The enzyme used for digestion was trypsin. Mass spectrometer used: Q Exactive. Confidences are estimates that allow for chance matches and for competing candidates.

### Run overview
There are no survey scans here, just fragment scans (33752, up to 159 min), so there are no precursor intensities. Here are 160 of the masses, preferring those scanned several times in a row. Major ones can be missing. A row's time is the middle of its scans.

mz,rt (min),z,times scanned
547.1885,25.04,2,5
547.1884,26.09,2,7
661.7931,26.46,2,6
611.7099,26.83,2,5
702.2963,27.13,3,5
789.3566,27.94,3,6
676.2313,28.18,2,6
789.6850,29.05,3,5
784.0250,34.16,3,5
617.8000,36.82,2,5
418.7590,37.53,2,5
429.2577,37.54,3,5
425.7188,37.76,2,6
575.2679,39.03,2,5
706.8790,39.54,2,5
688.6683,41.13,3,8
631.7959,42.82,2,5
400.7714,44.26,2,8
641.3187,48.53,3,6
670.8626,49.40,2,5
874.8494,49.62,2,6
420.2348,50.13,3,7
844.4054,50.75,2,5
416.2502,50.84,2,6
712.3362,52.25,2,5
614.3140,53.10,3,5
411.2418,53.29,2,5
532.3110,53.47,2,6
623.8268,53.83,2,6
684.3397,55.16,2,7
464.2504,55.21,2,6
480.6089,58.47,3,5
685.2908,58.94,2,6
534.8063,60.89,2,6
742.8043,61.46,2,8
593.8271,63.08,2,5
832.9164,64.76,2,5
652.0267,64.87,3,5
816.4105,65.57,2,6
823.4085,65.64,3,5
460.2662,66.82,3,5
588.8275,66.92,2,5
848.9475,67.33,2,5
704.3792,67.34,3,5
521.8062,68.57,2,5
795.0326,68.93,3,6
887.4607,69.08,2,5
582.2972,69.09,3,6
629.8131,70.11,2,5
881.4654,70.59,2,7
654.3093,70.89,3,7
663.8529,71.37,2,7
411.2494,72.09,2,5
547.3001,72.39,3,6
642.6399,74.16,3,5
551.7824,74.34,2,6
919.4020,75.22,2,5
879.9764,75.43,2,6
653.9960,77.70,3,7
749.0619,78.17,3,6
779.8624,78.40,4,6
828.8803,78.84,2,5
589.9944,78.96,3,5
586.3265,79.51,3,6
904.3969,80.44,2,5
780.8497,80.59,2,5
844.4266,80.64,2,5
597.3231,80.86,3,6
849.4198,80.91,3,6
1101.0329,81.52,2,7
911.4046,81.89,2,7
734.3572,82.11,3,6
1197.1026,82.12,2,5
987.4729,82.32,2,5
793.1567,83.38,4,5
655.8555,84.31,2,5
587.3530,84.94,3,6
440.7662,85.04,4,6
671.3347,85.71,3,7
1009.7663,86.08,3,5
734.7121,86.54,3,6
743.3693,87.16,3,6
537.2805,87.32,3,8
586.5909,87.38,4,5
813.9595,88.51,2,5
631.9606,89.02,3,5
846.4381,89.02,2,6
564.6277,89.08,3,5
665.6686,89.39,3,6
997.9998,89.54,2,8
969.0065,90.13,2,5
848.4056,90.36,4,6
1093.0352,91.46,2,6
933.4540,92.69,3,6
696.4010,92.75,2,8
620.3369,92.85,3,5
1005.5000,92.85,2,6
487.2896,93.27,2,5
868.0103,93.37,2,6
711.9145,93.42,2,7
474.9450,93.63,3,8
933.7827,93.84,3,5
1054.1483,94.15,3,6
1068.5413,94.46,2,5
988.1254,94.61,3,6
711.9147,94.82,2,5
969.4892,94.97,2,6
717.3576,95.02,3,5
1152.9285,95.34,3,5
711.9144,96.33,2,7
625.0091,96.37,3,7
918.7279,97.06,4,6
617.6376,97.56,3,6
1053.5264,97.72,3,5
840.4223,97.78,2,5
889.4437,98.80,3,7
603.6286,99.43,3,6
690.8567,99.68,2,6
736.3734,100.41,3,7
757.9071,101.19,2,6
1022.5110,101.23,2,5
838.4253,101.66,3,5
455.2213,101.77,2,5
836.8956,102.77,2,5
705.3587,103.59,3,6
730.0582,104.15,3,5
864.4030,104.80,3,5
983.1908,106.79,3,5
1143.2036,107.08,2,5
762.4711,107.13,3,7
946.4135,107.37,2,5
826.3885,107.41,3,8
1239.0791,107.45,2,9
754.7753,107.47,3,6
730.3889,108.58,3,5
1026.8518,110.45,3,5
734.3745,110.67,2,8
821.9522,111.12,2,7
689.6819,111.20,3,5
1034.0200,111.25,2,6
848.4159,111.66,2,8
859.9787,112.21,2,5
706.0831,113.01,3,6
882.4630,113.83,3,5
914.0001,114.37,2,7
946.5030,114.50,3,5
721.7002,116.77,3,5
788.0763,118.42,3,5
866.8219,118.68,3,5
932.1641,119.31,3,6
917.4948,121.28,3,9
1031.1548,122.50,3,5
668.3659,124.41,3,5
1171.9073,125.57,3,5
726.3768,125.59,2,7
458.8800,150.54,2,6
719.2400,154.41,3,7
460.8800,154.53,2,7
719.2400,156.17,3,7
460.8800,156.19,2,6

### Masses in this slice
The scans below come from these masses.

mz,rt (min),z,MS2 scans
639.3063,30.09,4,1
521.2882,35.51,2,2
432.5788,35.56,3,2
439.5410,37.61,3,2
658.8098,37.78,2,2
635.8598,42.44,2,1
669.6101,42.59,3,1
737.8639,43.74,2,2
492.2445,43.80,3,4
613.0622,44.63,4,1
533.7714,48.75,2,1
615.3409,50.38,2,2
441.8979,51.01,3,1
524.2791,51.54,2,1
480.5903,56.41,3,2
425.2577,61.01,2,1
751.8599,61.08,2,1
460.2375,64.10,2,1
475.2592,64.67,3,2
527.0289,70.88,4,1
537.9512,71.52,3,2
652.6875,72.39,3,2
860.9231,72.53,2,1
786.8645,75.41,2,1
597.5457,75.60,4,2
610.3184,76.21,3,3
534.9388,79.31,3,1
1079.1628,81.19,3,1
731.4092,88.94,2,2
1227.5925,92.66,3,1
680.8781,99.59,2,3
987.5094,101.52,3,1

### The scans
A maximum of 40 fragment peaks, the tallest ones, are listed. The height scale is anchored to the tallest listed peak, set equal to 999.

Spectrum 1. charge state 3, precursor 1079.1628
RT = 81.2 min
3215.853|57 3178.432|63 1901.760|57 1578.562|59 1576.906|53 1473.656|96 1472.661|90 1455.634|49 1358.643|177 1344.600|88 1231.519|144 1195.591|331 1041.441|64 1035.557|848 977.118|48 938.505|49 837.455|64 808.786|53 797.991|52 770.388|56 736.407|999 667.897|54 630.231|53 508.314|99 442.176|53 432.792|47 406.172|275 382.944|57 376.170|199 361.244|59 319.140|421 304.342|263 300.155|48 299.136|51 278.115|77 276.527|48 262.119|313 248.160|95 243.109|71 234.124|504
Matched peaks: 248.160 is y2 +TK, 361.244 is y3 +L, 508.314 is y4 +F, 736.407 is y6 +PM, 837.455 is y7 +T, 938.505 is y8 +T, 1035.557 is y9 +P, 1195.591 is y10 +C[Carbamidomethyl], 1358.643 is y11 +Y, 262.119 is b2 +NF, 319.140 is b3 +G, 1231.519 is b11, 1344.600 is b12 +L, 1472.661 is b13 +Q, 1455.634 is b13-NH3, 234.124 is a2, 243.109 is internal NQ, 278.115 is internal YN, 300.155 is internal PTT, 376.170 is internal PMF, 406.172 is internal QYN, 1473.656 is b13 13C
Best hit: NFGLC[Carbamidomethyl]TEHTGNLQYNQYC[Carbamidomethyl]PTTPMFLTK
Confidence: 0.99
Other contenders: -

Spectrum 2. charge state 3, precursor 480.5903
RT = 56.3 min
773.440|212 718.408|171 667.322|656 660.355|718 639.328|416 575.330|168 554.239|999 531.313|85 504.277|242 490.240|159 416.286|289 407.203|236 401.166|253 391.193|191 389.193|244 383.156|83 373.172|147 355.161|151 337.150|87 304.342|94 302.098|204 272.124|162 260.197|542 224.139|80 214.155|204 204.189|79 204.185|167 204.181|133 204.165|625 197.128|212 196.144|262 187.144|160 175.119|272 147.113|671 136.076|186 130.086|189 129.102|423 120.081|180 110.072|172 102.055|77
Matched peaks: none
Best hit: no peptide assigned

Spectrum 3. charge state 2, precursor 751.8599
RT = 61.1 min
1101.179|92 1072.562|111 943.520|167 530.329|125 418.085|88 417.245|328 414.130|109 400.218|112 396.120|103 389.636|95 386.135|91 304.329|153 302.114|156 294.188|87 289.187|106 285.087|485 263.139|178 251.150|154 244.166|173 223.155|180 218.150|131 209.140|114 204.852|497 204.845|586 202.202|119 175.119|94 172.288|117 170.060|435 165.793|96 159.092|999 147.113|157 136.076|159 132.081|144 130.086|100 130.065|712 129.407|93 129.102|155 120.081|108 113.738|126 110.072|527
Matched peaks: 147.113 is y1 +K, 218.150 is y2 +A, 289.187 is y3 +A, 417.245 is y4 +Q, 530.329 is y5 +I, 943.520 is y9, 1072.562 is y10 +E, 302.114 is b2 +WD, 129.102 is y1-H2O, 130.086 is y1-NH3, 400.218 is y4-NH3, 159.092 is imm W
Best hit: WDEEGNEIIQAAK
Confidence: 0.99
Other contenders: -

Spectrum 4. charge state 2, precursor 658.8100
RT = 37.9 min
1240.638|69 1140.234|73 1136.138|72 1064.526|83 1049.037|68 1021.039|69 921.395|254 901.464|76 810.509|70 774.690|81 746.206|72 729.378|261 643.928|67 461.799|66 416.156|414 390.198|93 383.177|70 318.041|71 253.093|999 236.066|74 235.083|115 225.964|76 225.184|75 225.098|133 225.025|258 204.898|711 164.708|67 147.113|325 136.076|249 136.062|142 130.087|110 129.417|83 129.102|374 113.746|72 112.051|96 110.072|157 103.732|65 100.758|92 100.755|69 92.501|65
Matched peaks: 147.113 is y1 +K, 390.198 is y3 +NE, 729.378 is y6 +PEI, 901.464 is y8 +AT, 1064.526 is y9 +Y, 253.093 is b2 +DH, 416.156 is b3 +Y, 129.102 is y1-H2O, 130.087 is y1-NH3, 235.083 is b2-H2O, 225.098 is a2, 110.072 is imm H, 136.076 is imm Y
Best hit: DHYATPEINEK
Confidence: 0.99
Other contenders: -

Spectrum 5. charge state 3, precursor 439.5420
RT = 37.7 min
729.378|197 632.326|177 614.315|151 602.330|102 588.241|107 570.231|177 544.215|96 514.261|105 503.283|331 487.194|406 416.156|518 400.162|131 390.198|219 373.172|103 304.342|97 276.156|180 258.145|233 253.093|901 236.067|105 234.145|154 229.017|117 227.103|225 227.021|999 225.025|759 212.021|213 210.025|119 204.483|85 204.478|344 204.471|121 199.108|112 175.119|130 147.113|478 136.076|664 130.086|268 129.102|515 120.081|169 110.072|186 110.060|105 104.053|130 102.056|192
Same neutral mass as scan 4, at another charge and at about the same time. Shared peaks include scan 4's b2, b3, y1, y3 and y6.
Matched peaks: 147.113 is y1 +K, 276.156 is y2 +E, 390.198 is y3 +N, 503.283 is y4 +I, 632.326 is y5 +E, 729.378 is y6 +P, 253.093 is b2 +DH, 416.156 is b3 +Y, 487.194 is b4 +A, 588.241 is b5 +T, 129.102 is y1-H2O, 130.086 is y1-NH3, 258.145 is y2-H2O, 373.172 is y3-NH3, 614.315 is y5-H2O, 570.231 is b5-H2O, 199.108 is internal TP, 227.103 is internal PE, 102.056 is imm E, 110.072 is imm H, 136.076 is imm Y
Best hit: DHYATPEINEK
Confidence: 0.99
Other contenders: -

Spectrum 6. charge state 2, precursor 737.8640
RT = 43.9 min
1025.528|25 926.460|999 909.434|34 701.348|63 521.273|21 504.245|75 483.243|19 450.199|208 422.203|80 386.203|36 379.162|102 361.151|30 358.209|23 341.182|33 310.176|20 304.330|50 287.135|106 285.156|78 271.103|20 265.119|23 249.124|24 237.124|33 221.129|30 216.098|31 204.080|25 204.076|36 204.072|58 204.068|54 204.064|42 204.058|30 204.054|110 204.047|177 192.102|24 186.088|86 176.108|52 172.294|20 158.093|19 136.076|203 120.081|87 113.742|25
Matched peaks: 483.243 is y4, 701.348 is y6 +FA, 926.460 is y8 +PQ, 1025.528 is y9 +V, 265.119 is b2 +YT, 379.162 is b3 +N, 450.199 is b4 +A, 158.093 is y1-NH3, 909.434 is y8-NH3, 361.151 is b3-H2O, 237.124 is a2, 422.203 is a4, 186.088 is internal NA, 216.098 is internal TN, 285.156 is internal NAV, 287.135 is internal TNA, 386.203 is internal TNAV, 120.081 is imm F, 136.076 is imm Y
Best hit: YTNAVPQFAGHNR
Confidence: 0.99
Other contenders: -

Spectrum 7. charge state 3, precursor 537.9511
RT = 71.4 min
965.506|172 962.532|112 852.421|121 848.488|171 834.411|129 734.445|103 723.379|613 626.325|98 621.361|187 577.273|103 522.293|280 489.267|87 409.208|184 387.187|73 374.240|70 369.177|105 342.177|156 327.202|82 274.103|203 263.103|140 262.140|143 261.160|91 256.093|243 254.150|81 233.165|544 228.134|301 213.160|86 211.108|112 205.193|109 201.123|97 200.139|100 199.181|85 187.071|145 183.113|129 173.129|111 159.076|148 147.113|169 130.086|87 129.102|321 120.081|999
Matched peaks: 147.113 is y1 +K, 374.240 is y3 +NL, 489.267 is y4 +D, 626.325 is y5 +H, 723.379 is y6 +P, 852.421 is y7 +E, 965.506 is y8 +L, 261.160 is b2 +IF, 129.102 is y1-H2O, 130.086 is y1-NH3, 834.411 is y7-H2O, 233.165 is a2, 159.076 is internal AS, 173.129 is internal SL-CO, 183.113 is internal SL-H2O, 187.071 is internal DA, 200.139 is internal NL-CO, 201.123 is internal SL, 228.134 is internal NL, 256.093 is internal DAS-H2O, 263.103 is internal FD, 274.103 is internal DAS, 387.187 is internal DASL, 577.273 is internal PHDNL, 120.081 is imm F
Best hit: IFDASLLEPHDNLK
Confidence: 0.99
Other contenders: -

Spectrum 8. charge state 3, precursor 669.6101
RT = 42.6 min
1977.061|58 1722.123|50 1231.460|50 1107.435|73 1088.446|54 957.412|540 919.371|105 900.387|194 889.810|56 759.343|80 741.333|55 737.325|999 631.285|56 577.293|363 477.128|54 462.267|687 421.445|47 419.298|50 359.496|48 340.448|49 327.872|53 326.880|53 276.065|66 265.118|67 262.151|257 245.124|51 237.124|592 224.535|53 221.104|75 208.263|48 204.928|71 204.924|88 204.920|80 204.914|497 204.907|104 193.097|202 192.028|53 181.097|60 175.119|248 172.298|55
Matched peaks: 175.119 is y1 +R, 262.151 is y2 +S, 462.267 is y4 +SI, 577.293 is y5 +D, 737.325 is y6 +C[Carbamidomethyl], 900.387 is y7 +Y, 957.412 is y8 +G, 1088.446 is y9 +M, 265.118 is b2 +TY, 631.285 is b5 +QHT, 759.343 is b6 +Q, 919.371 is b7 +C[Carbamidomethyl], 1107.435 is b9 +MG, 245.124 is y2-NH3, 1231.460 is y10-NH3, 741.333 is b6-H2O, 237.124 is a2, 276.065 is internal C[Carbamidomethyl]D
Best hit: TYQHTQC[Carbamidomethyl]MGYC[Carbamidomethyl]DSISR
Confidence: 0.99
Other contenders: -

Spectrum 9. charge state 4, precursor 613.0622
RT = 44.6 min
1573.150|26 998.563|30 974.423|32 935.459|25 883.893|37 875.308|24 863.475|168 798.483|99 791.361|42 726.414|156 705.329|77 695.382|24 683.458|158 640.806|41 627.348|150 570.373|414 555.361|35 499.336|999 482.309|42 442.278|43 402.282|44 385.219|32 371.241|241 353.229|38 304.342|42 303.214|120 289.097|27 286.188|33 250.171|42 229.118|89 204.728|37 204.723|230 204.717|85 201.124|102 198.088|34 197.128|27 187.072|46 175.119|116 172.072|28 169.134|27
Matched peaks: 303.214 is y2 +RK, 402.282 is y3 +V, 499.336 is y4 +P, 250.171 is y4^2+, 570.373 is y5 +A, 683.458 is y6 +L, 798.483 is y7 +D, 385.219 is b3 +LRD, 627.348 is b5 +IE, 726.414 is b6 +V, 863.475 is b7 +H, 640.806 is b10^2+ +C[Carbamidomethyl]QE, 705.329 is b11^2+ +E, 883.893 is b15^2+, 286.188 is y2-NH3, 482.309 is y4-NH3, 169.134 is internal PV-CO, 172.072 is internal GN, 187.072 is internal EG, 197.128 is internal PV, 201.124 is internal DI-CO, 229.118 is internal DI, 289.097 is internal C[Carbamidomethyl]Q, 353.229 is internal PVR
Best hit: LRDIEVHC[Carbamidomethyl]QEEGNADLAPVRK
Confidence: 0.99
Other contenders: -

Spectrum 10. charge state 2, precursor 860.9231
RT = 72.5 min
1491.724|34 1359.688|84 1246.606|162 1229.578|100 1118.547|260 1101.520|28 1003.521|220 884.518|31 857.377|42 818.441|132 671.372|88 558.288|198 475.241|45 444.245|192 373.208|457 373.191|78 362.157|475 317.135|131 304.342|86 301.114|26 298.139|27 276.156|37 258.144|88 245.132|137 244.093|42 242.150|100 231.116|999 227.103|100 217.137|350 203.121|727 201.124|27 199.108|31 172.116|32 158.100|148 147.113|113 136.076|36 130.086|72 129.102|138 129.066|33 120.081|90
Matched peaks: 147.113 is y1 +K, 276.156 is y2 +E, 373.208 is y3 +P, 444.245 is y4 +A, 558.288 is y5 +N, 671.372 is y6 +L, 818.441 is y7 +F, 1003.521 is y9 +GQ, 1118.547 is y10 +D, 1246.606 is y11 +Q, 1359.688 is y12 +I, 231.116 is b2 +MV, 362.157 is b3 +M, 475.241 is b4 +I, 129.102 is y1-H2O, 130.086 is y1-NH3, 258.144 is y2-H2O, 1101.520 is y10-NH3, 1229.578 is y11-NH3, 203.121 is a2, 199.108 is internal PE-CO, 217.137 is internal MI-CO, 227.103 is internal PE, 242.150 is internal IQ, 244.093 is internal QD, 245.132 is internal MI, 298.139 is internal APE, 301.114 is internal QDG, 373.191 is internal MIQ, 120.081 is imm F
Best hit: MVMIQDGQFLNAPEK
Confidence: 0.99
Other contenders: -

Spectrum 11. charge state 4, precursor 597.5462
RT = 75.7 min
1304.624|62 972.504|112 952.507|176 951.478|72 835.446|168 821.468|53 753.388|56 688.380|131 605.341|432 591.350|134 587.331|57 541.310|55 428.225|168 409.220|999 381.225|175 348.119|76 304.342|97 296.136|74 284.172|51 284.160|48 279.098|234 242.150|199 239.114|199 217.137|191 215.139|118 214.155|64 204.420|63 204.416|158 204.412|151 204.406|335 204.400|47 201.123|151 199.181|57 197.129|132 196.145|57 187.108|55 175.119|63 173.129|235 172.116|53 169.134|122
Matched peaks: 284.172 is y2 +HK, 428.225 is y4 +SG, 541.310 is y5 +I, 688.380 is y6 +F, 835.446 is y7 +F, 972.504 is y8 +H, 1304.624 is y11 +TAC[Carbamidomethyl], 239.114 is b2 +HT, 296.136 is b3 +G, 409.220 is b4 +L, 605.341 is b6 +PV, 587.331 is b6-H2O, 381.225 is a4, 169.134 is internal PV-CO, 173.129 is internal SI-CO, 197.129 is internal PV, 201.123 is internal SI, 215.139 is internal IT, 279.098 is internal YD
Best hit: HTGLPVYDSITAC[Carbamidomethyl]HFFISGHK
Confidence: 0.99
Other contenders: -

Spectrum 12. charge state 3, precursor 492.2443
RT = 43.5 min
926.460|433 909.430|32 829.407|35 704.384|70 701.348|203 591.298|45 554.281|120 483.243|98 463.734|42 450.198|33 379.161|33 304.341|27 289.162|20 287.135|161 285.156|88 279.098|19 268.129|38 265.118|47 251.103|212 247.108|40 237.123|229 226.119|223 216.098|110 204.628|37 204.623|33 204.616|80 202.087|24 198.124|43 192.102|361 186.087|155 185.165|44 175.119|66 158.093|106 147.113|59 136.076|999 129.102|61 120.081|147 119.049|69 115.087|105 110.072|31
The same neutral mass as scan 6, in a different charge state and at about the same time. Shared peaks include that scan's b2, b3, b4, y4, y6 and y8.
Matched peaks: 175.119 is y1 +R, 289.162 is y2 +N, 483.243 is y4 +GH, 554.281 is y5 +A, 701.348 is y6 +F, 829.407 is y7 +Q, 926.460 is y8 +P, 463.734 is y8^2+, 265.118 is b2 +YT, 379.161 is b3 +N, 450.198 is b4 +A, 158.093 is y1-NH3, 909.430 is y8-NH3, 247.108 is b2-H2O, 237.123 is a2, 186.087 is internal NA, 198.124 is internal PQ-CO, 216.098 is internal TN, 226.119 is internal PQ, 285.156 is internal NAV, 287.135 is internal TNA, 110.072 is imm H, 120.081 is imm F, 136.076 is imm Y
Best hit: YTNAVPQFAGHNR
Confidence: 0.99
Other contenders: -

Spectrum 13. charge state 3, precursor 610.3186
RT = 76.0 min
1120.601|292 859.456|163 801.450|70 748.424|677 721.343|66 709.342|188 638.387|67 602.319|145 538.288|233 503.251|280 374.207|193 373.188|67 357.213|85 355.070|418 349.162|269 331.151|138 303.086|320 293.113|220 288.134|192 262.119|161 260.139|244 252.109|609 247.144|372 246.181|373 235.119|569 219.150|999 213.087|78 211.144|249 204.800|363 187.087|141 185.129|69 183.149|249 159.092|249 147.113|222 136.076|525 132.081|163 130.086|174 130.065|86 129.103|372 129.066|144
Matched peaks: 147.113 is y1 +K, 246.181 is y2 +V, 538.288 is y4 +YE, 748.424 is y6 +PL, 1120.601 is y9 +PFQ, 247.144 is b2 +VF, 709.342 is b6, 129.103 is y1-H2O, 130.086 is y1-NH3, 357.213 is y3-H2O, 859.456 is y7-NH3, 219.150 is a2, 183.149 is internal PL-CO, 211.144 is internal PL, 235.119 is internal PH, 252.109 is internal HN, 262.119 is internal FN, 293.113 is internal YE, 349.162 is internal NPH, 373.188 is internal PFQ, 374.207 is internal PLY, 503.251 is internal PLYE, 602.319 is internal PLYEV, 721.343 is internal PHNPFQ, 136.076 is imm Y
Best hit: VFNPHNPFQPLYEVK
Confidence: 0.90
Other contenders: -

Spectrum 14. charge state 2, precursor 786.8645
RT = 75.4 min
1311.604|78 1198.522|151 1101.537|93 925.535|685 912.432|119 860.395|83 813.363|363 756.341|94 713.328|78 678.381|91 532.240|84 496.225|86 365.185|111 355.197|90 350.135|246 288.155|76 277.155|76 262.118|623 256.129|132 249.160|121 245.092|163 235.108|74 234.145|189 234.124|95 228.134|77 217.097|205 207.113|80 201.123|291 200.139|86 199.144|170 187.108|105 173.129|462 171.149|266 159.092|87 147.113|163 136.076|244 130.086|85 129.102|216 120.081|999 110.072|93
Matched peaks: 147.113 is y1 +K, 234.145 is y2 +S, 365.185 is y3 +M, 496.225 is y4 +M, 756.341 is y6 +PY, 813.363 is y7 +G, 912.432 is y8 +V, 1198.522 is y11 +GND, 1311.604 is y12 +L, 713.328 is y13^2+ +N, 262.118 is b2 +FN, 129.102 is y1-H2O, 130.086 is y1-NH3, 245.092 is b2-NH3, 234.124 is a2, 200.139 is internal NL-CO, 228.134 is internal NL, 120.081 is imm F, 136.076 is imm Y
Best hit: FNLGNDVGPYMMSK
Confidence: 0.99
Other contenders: -

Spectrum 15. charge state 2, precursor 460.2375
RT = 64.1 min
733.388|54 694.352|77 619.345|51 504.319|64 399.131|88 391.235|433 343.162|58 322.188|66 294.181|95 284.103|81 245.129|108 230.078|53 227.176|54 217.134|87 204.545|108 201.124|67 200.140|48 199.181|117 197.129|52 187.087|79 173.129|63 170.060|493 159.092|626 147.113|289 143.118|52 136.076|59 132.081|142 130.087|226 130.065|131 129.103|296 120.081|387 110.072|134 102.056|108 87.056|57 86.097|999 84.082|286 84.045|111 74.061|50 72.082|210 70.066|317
Matched peaks: 147.113 is y1 +K, 294.181 is y2 +F, 391.235 is y3 +P, 504.319 is y4 +I, 619.345 is y5 +D, 733.388 is y6 +N, 129.103 is y1-H2O, 130.087 is y1-NH3, 284.103 is b2-NH3, 399.131 is b3-NH3, 217.134 is internal PF-CO, 230.078 is internal ND, 245.129 is internal PF, 343.162 is internal NDI, 70.066 is imm P, 84.082 is imm K-NH3, 86.097 is imm L/I, 87.056 is imm N, 120.081 is imm F, 159.092 is imm W
Best hit: WNDIPFK
Confidence: 0.99
Other contenders: -

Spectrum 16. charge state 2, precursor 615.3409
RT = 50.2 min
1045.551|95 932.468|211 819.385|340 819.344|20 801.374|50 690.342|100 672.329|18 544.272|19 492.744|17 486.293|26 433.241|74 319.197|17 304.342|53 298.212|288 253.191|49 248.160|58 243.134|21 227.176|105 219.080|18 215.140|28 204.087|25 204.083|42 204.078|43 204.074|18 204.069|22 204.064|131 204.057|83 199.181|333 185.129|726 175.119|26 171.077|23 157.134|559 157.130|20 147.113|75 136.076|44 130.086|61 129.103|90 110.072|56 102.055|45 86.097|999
Matched peaks: 147.113 is y1 +K, 248.160 is y2 +T, 319.197 is y3 +A, 433.241 is y4 +N, 690.342 is y6 +EQ, 819.385 is y7 +E, 932.468 is y8 +I, 1045.551 is y9 +L, 185.129 is b2 +AL, 298.212 is b3 +L, 129.103 is y1-H2O, 130.086 is y1-NH3, 544.272 is y5-NH3, 672.329 is y6-H2O, 801.374 is y7-H2O, 157.134 is a2, 199.181 is internal LL-CO, 215.140 is internal IE-CO, 227.176 is internal LL, 243.134 is internal IE, 86.097 is imm L/I, 102.055 is imm E
Best hit: ALLIEEQNATK
Confidence: 0.99
Other contenders: -

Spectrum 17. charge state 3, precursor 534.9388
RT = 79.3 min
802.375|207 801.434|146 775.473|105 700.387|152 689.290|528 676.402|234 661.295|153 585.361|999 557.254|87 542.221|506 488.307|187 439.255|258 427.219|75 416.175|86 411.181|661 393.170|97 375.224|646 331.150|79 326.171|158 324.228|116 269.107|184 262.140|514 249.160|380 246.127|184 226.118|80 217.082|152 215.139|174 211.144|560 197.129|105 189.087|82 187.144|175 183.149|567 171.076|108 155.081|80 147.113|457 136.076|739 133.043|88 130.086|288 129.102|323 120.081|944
Matched peaks: 147.113 is y1 +K, 262.140 is y2 +D, 375.224 is y3 +I, 488.307 is y4 +I, 585.361 is y5 +P, 700.387 is y6 +D, 801.434 is y7 +T, 411.181 is b3 +C[Carbamidomethyl]LH, 542.221 is b4 +M, 689.290 is b5 +F, 802.375 is b6 +L, 129.102 is y1-H2O, 130.086 is y1-NH3, 393.170 is b3-H2O, 133.043 is a1, 246.127 is a2, 661.295 is a5, 183.149 is internal PI-CO, 187.144 is internal LT-CO, 189.087 is internal TD-CO, 197.129 is internal LT-H2O, 211.144 is internal PI, 215.139 is internal LT, 217.082 is internal TD, 269.107 is internal HM, 324.228 is internal PII, 326.171 is internal DPI, 416.175 is internal HMF, 427.219 is internal LTDP, 439.255 is internal DPII, 120.081 is imm F
Best hit: C[Carbamidomethyl]LHMFLTDPIIDK
Confidence: 0.99
Other contenders: -

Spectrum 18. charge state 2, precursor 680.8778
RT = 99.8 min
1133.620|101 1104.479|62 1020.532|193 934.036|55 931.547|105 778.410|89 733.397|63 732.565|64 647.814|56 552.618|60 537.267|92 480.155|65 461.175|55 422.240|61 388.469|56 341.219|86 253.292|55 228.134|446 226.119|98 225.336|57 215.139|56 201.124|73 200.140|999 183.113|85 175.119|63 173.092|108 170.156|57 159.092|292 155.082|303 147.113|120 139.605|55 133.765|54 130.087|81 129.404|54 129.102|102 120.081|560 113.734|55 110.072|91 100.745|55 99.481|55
Matched peaks: 147.113 is y1 +K, 422.240 is y3 +FQ, 537.267 is y4 +D, 778.410 is y6 +LQ, 1020.532 is y8 +EL, 1133.620 is y9 +I, 228.134 is b2 +NI, 341.219 is b3 +I, 129.102 is y1-H2O, 130.087 is y1-NH3, 200.140 is a2, 120.081 is imm F
Best hit: NIIELLQDFQK
Confidence: 0.99
Other contenders: -

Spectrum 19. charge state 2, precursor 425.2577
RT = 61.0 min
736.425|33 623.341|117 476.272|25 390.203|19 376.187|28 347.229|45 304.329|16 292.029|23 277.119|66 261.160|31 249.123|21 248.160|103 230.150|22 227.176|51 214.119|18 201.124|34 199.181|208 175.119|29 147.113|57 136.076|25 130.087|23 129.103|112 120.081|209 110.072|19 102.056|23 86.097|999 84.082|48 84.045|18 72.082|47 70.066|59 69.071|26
Matched peaks: 147.113 is y1 +K, 248.160 is y2 +T, 347.229 is y3 +V, 476.272 is y4 +E, 623.341 is y5 +F, 736.425 is y6 +L, 227.176 is b2 +IL, 129.103 is y1-H2O, 130.087 is y1-NH3, 230.150 is y2-H2O, 199.181 is a2, 201.124 is internal VT, 249.123 is internal FE-CO, 261.160 is internal LF, 277.119 is internal FE, 376.187 is internal FEV, 390.203 is internal LFE, 72.082 is imm V, 84.045 is imm E-H2O, 84.082 is imm K-NH3, 86.097 is imm L/I, 102.056 is imm E, 120.081 is imm F
Best hit: ILFEVTK
Confidence: 0.98
Other contenders: -

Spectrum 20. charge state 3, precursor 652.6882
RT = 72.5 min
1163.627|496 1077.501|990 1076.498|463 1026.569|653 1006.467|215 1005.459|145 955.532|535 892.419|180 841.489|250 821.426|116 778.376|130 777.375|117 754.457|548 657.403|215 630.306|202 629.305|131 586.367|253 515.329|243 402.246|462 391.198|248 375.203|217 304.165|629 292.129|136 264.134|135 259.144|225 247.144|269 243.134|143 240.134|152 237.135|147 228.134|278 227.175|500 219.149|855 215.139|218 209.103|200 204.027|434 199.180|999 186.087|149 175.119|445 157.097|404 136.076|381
Matched peaks: 175.119 is y1 +R, 402.246 is y4 +GGL, 515.329 is y5 +L, 586.367 is y6 +A, 657.403 is y7 +A, 754.457 is y8 +P, 841.489 is y9 +S, 955.532 is y10 +N, 1026.569 is y11 +A, 1163.627 is y12 +H, 157.097 is b2 +GV, 304.165 is b3 +F, 186.087 is internal AN, 209.103 is internal HA, 219.149 is internal VF-CO, 228.134 is internal VQ, 237.135 is internal VH, 240.134 is internal PAA, 247.144 is internal VF, 264.134 is internal QY-CO, 292.129 is internal QY, 375.203 is internal FVQ, 391.198 is internal VQY, 136.076 is imm Y
Best hit: GVFVQYVHANSPAALGGLR
Confidence: 0.99
Other contenders: -

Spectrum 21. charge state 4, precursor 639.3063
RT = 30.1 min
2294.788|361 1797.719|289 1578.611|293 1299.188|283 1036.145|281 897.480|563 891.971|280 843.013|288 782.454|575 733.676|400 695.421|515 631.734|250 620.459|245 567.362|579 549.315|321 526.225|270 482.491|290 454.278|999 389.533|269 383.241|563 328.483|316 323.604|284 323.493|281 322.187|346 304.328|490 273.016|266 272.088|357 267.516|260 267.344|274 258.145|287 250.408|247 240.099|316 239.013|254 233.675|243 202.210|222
Matched peaks: 383.241 is y3 +HVK, 454.278 is y4 +A, 567.362 is y5 +L, 695.421 is y7 +GA, 782.454 is y8 +S, 897.480 is y9 +D, 240.099 is b2-H2O, 322.187 is internal LAH, 526.225 is internal PQDGQ
Best hit: EQGKEEEKPQDGQSSDSGALAHVK
Confidence: 0.90
Other contenders: -

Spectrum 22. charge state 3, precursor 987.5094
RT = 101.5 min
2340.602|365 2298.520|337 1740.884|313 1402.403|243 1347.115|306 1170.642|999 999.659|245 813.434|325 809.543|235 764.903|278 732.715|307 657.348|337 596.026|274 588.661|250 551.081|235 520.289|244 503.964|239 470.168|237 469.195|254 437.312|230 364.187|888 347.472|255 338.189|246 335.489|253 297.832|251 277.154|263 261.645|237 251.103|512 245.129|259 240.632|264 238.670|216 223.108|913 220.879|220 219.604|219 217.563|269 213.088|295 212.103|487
Matched peaks: 520.289 is y4, 657.348 is y5 +H, 813.434 is y7 +GV, 1170.642 is y10 +PFL, 764.903 is y13^2+ +PNF, 1740.884 is y15 +PD, 251.103 is b2 +SY, 364.187 is b3 +L, 223.108 is a2
Best hit: SYLVNGNIYPVPDPNFPFLGVHFTPR
Confidence: 0.90
Other contenders: -

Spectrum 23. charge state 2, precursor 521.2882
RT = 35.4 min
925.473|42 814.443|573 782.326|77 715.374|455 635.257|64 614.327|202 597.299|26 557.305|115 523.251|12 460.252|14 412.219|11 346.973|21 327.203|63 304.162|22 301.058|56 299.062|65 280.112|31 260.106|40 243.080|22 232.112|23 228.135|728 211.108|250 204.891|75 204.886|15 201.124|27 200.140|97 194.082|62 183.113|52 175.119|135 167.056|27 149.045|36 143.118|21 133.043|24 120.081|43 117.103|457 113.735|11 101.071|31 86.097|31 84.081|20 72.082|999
Matched peaks: 175.119 is y1 +R, 304.162 is y2 +E, 460.252 is y4 +GV, 557.305 is y5 +P, 614.327 is y6 +G, 715.374 is y7 +T, 814.443 is y8 +V, 228.135 is b2 +VQ, 327.203 is b3 +V, 597.299 is y6-NH3, 925.473 is y9-NH3, 211.108 is b2-NH3, 200.140 is a2, 183.113 is internal VT-H2O, 201.124 is internal VT, 72.082 is imm V, 101.071 is imm Q
Best hit: VQVTGPGVER
Confidence: 0.99
Other contenders: -

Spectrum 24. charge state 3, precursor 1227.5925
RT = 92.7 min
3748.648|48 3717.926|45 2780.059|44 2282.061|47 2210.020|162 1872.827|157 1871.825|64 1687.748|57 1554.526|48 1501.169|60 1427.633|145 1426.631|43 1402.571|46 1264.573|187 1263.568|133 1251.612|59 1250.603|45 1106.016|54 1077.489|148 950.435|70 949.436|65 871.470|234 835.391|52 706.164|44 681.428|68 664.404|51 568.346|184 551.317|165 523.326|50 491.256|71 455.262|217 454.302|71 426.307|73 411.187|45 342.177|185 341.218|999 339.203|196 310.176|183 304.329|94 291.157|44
Matched peaks: 310.176 is y2 +YK, 871.470 is y6, 1250.603 is y9 +YTD, 1871.825 is y14, 2210.020 is y17 +PLQ, 341.218 is b3 +ILN, 454.302 is b4 +I, 568.346 is b5 +N, 681.428 is b6 +L, 551.317 is b5-NH3, 664.404 is b6-NH3, 426.307 is a4, 339.203 is internal PLQ, 342.177 is internal NIN, 455.262 is internal LNIN, 1251.612 is y9 13C
Best hit: ILNINLGQEEEFAPLQGQC[Carbamidomethyl]FEYTDREYLYK
Confidence: 0.90
Other contenders: -

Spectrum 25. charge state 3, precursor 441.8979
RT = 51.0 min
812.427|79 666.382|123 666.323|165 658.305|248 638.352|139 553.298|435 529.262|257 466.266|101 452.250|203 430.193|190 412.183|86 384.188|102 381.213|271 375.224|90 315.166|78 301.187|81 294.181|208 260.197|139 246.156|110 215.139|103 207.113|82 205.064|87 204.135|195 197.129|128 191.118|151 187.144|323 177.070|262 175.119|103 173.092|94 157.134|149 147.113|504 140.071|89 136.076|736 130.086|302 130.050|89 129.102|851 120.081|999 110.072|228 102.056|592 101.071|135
Matched peaks: 147.113 is y1 +K, 294.181 is y2 +F, 381.213 is y3 +S, 452.250 is y4 +A, 553.298 is y5 +T, 666.382 is y6 +I, 315.166 is b3 +KGE, 430.193 is b4 +D, 529.262 is b5 +V, 658.305 is b6 +E, 129.102 is y1-H2O, 130.086 is y1-NH3, 412.183 is b4-H2O, 173.092 is internal TA, 187.144 is internal IT-CO, 197.129 is internal IT-H2O, 215.139 is internal IT, 102.056 is imm E, 120.081 is imm F
Best hit: KGEDVEITASFK
Confidence: 0.99
Other contenders: -

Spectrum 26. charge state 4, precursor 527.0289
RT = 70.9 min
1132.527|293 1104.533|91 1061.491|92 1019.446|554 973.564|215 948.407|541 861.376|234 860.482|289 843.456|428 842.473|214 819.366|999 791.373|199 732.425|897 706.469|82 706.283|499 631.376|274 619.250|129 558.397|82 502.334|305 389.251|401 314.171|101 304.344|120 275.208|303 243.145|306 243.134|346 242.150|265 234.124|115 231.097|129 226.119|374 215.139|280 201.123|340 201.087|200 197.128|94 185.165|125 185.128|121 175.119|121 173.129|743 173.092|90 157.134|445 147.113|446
Matched peaks: 147.113 is y1 +K, 275.208 is y2 +K, 389.251 is y3 +N, 502.334 is y4 +L, 631.376 is y5 +E, 732.425 is y6 +T, 860.482 is y7 +Q, 973.564 is y8 +L, 201.123 is b2 +LS, 819.366 is b7, 1061.491 is b9 +LE, 1132.527 is b10 +A, 842.473 is y7-H2O, 843.456 is y7-NH3, 173.129 is a2, 791.373 is a7, 1104.533 is a10, 157.134 is internal AL-CO, 173.092 is internal EA-CO, 185.128 is internal AL, 201.087 is internal EA, 215.139 is internal EL-CO, 231.097 is internal TE, 242.150 is internal LQ, 243.134 is internal EL, 243.145 is internal NK, 314.171 is internal LEA
Best hit: LSMRDSELEALQTELNKK
Confidence: 0.98
Other contenders: -

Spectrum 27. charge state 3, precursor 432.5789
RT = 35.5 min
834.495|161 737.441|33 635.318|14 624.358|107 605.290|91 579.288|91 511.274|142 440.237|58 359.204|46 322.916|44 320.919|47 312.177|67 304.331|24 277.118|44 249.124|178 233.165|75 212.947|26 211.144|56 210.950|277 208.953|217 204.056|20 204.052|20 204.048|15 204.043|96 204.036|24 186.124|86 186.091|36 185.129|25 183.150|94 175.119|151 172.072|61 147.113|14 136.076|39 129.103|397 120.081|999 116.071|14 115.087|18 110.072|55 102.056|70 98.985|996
Matched peaks: 175.119 is y1 +R, 312.177 is y2 +H, 440.237 is y3 +Q, 511.274 is y4 +A, 624.358 is y5 +L, 737.441 is y6 +L, 834.495 is y7 +P, 277.118 is b2 +FE, 249.124 is a2, 102.056 is imm E, 110.072 is imm H, 120.081 is imm F
Best hit: FEGKPLLAQHR
Confidence: 0.99
Other contenders: -

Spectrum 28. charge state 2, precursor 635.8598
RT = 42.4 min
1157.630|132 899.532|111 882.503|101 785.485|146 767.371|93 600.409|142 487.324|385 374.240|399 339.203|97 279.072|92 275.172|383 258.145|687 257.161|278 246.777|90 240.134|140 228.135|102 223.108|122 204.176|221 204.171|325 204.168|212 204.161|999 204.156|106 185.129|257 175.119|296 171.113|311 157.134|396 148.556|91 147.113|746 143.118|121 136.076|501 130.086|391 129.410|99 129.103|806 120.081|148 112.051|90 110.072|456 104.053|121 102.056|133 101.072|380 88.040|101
Matched peaks: 147.113 is y1 +K, 275.172 is y2 +Q, 374.240 is y3 +V, 487.324 is y4 +L, 600.409 is y5 +I, 785.485 is y7 +GQ, 899.532 is y8 +N, 1157.630 is y11 +GSN, 171.113 is b2 +IG, 258.145 is b3 +S, 129.103 is y1-H2O, 130.086 is y1-NH3, 257.161 is y2-H2O, 882.503 is y8-NH3, 240.134 is b3-H2O, 767.371 is b8-NH3, 143.118 is a2, 101.072 is imm Q
Best hit: IGSNNGQILVQK
Confidence: 0.99
Other contenders: -

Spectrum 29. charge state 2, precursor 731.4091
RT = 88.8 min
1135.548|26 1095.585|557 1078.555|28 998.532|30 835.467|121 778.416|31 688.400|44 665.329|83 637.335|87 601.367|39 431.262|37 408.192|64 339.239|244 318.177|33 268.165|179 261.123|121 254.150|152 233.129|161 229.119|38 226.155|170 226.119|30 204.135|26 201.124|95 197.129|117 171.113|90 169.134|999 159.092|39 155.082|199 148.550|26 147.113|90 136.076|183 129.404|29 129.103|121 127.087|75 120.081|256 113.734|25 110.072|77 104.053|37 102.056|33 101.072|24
Matched peaks: 147.113 is y1 +K, 204.135 is y2 +G, 318.177 is y3 +N, 431.262 is y4 +I, 601.367 is y6 +GL, 688.400 is y7 +S, 835.467 is y8 +F, 998.532 is y9 +Y, 1095.585 is y10 +P, 171.113 is b2 +IG, 268.165 is b3 +P, 129.103 is y1-H2O, 1078.555 is y10-NH3, 254.150 is internal GPV, 408.192 is internal PYF, 665.329 is internal PYFSGL, 120.081 is imm F, 136.076 is imm Y
Best hit: IGPVPYFSGLINGK
Confidence: 0.99
Other contenders: -

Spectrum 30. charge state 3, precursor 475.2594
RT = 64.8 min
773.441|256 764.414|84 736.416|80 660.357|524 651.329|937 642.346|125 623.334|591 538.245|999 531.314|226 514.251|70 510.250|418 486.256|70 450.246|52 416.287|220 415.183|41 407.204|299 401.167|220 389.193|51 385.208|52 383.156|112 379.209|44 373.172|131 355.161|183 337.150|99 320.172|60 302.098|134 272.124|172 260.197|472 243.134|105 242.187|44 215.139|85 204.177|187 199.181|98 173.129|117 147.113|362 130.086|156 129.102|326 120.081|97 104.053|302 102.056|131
Matched peaks: none
Best hit: unknown

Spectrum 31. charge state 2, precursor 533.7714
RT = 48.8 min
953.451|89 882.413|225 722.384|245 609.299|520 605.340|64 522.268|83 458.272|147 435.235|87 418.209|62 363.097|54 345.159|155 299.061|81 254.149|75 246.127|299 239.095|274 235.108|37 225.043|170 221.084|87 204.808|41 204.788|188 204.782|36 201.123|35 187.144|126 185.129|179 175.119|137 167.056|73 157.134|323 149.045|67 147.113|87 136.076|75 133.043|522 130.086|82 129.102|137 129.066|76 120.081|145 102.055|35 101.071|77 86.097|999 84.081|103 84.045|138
Matched peaks: 175.119 is y1 +R, 435.235 is y3 +PY, 522.268 is y4 +S, 609.299 is y5 +S, 722.384 is y6 +L, 882.413 is y7 +C[Carbamidomethyl], 953.451 is y8 +A, 185.129 is b2 +LA, 345.159 is b3 +C[Carbamidomethyl], 418.209 is y3-NH3, 157.134 is a2, 201.123 is internal LS, 86.097 is imm L/I, 133.043 is imm C(cam), 136.076 is imm Y
Best hit: LAC[Carbamidomethyl]LSSPYR
Confidence: 0.99
Other contenders: -

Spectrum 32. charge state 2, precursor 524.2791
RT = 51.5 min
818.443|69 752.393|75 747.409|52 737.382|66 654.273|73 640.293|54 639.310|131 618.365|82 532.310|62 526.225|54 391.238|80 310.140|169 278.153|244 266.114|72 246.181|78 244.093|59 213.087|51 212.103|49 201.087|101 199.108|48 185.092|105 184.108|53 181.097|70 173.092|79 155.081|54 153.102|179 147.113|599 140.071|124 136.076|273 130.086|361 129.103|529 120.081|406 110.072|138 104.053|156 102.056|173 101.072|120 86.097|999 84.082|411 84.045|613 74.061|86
Matched peaks: 147.113 is y1 +K, 278.153 is y2 +M, 391.238 is y3 +L, 618.365 is y5 +NL, 747.409 is y6 +E, 818.443 is y7 +A, 129.103 is y1-H2O, 130.086 is y1-NH3, 212.103 is b2-H2O, 213.087 is b2-NH3, 526.225 is b5-H2O, 639.310 is b6-H2O, 640.293 is b6-NH3, 752.393 is b7-H2O, 101.072 is a1, 155.081 is internal TA-H2O, 173.092 is internal TA, 201.087 is internal AE, 244.093 is internal EN, 74.061 is imm T, 84.045 is imm E-H2O, 84.082 is imm K-NH3, 86.097 is imm L/I, 102.056 is imm E, 104.053 is imm M
Best hit: QTAENLLMK
Confidence: 0.99
Other contenders: -

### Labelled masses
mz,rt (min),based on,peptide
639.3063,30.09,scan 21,EQGKEEEKPQDGQSSDSGALAHVK
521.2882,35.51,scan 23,VQVTGPGVER
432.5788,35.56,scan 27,FEGKPLLAQHR
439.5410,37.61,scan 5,DHYATPEINEK
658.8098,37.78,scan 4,DHYATPEINEK
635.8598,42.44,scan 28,IGSNNGQILVQK
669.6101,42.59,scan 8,TYQHTQC[Carbamidomethyl]MGYC[Carbamidomethyl]DSISR
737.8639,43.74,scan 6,YTNAVPQFAGHNR
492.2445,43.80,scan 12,YTNAVPQFAGHNR
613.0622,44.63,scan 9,LRDIEVHC[Carbamidomethyl]QEEGNADLAPVRK
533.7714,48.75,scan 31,LAC[Carbamidomethyl]LSSPYR
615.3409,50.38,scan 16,ALLIEEQNATK
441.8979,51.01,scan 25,KGEDVEITASFK
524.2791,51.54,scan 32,QTAENLLMK
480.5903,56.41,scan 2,unassigned
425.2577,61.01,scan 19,ILFEVTK
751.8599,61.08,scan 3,WDEEGNEIIQAAK
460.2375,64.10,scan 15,WNDIPFK
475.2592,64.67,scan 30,unassigned
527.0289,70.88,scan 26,LSMRDSELEALQTELNKK
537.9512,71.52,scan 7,IFDASLLEPHDNLK
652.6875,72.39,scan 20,GVFVQYVHANSPAALGGLR
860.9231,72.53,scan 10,MVMIQDGQFLNAPEK
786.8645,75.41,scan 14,FNLGNDVGPYMMSK
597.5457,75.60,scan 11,HTGLPVYDSITAC[Carbamidomethyl]HFFISGHK
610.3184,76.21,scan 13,VFNPHNPFQPLYEVK
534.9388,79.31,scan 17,C[Carbamidomethyl]LHMFLTDPIIDK
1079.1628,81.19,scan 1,NFGLC[Carbamidomethyl]TEHTGNLQYNQYC[Carbamidomethyl]PTTPMFLTK
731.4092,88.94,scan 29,IGPVPYFSGLINGK
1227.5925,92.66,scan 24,ILNINLGQEEEFAPLQGQC[Carbamidomethyl]FEYTDREYLYK
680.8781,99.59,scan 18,NIIELLQDFQK
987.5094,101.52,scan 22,SYLVNGNIYPVPDPNFPFLGVHFTPR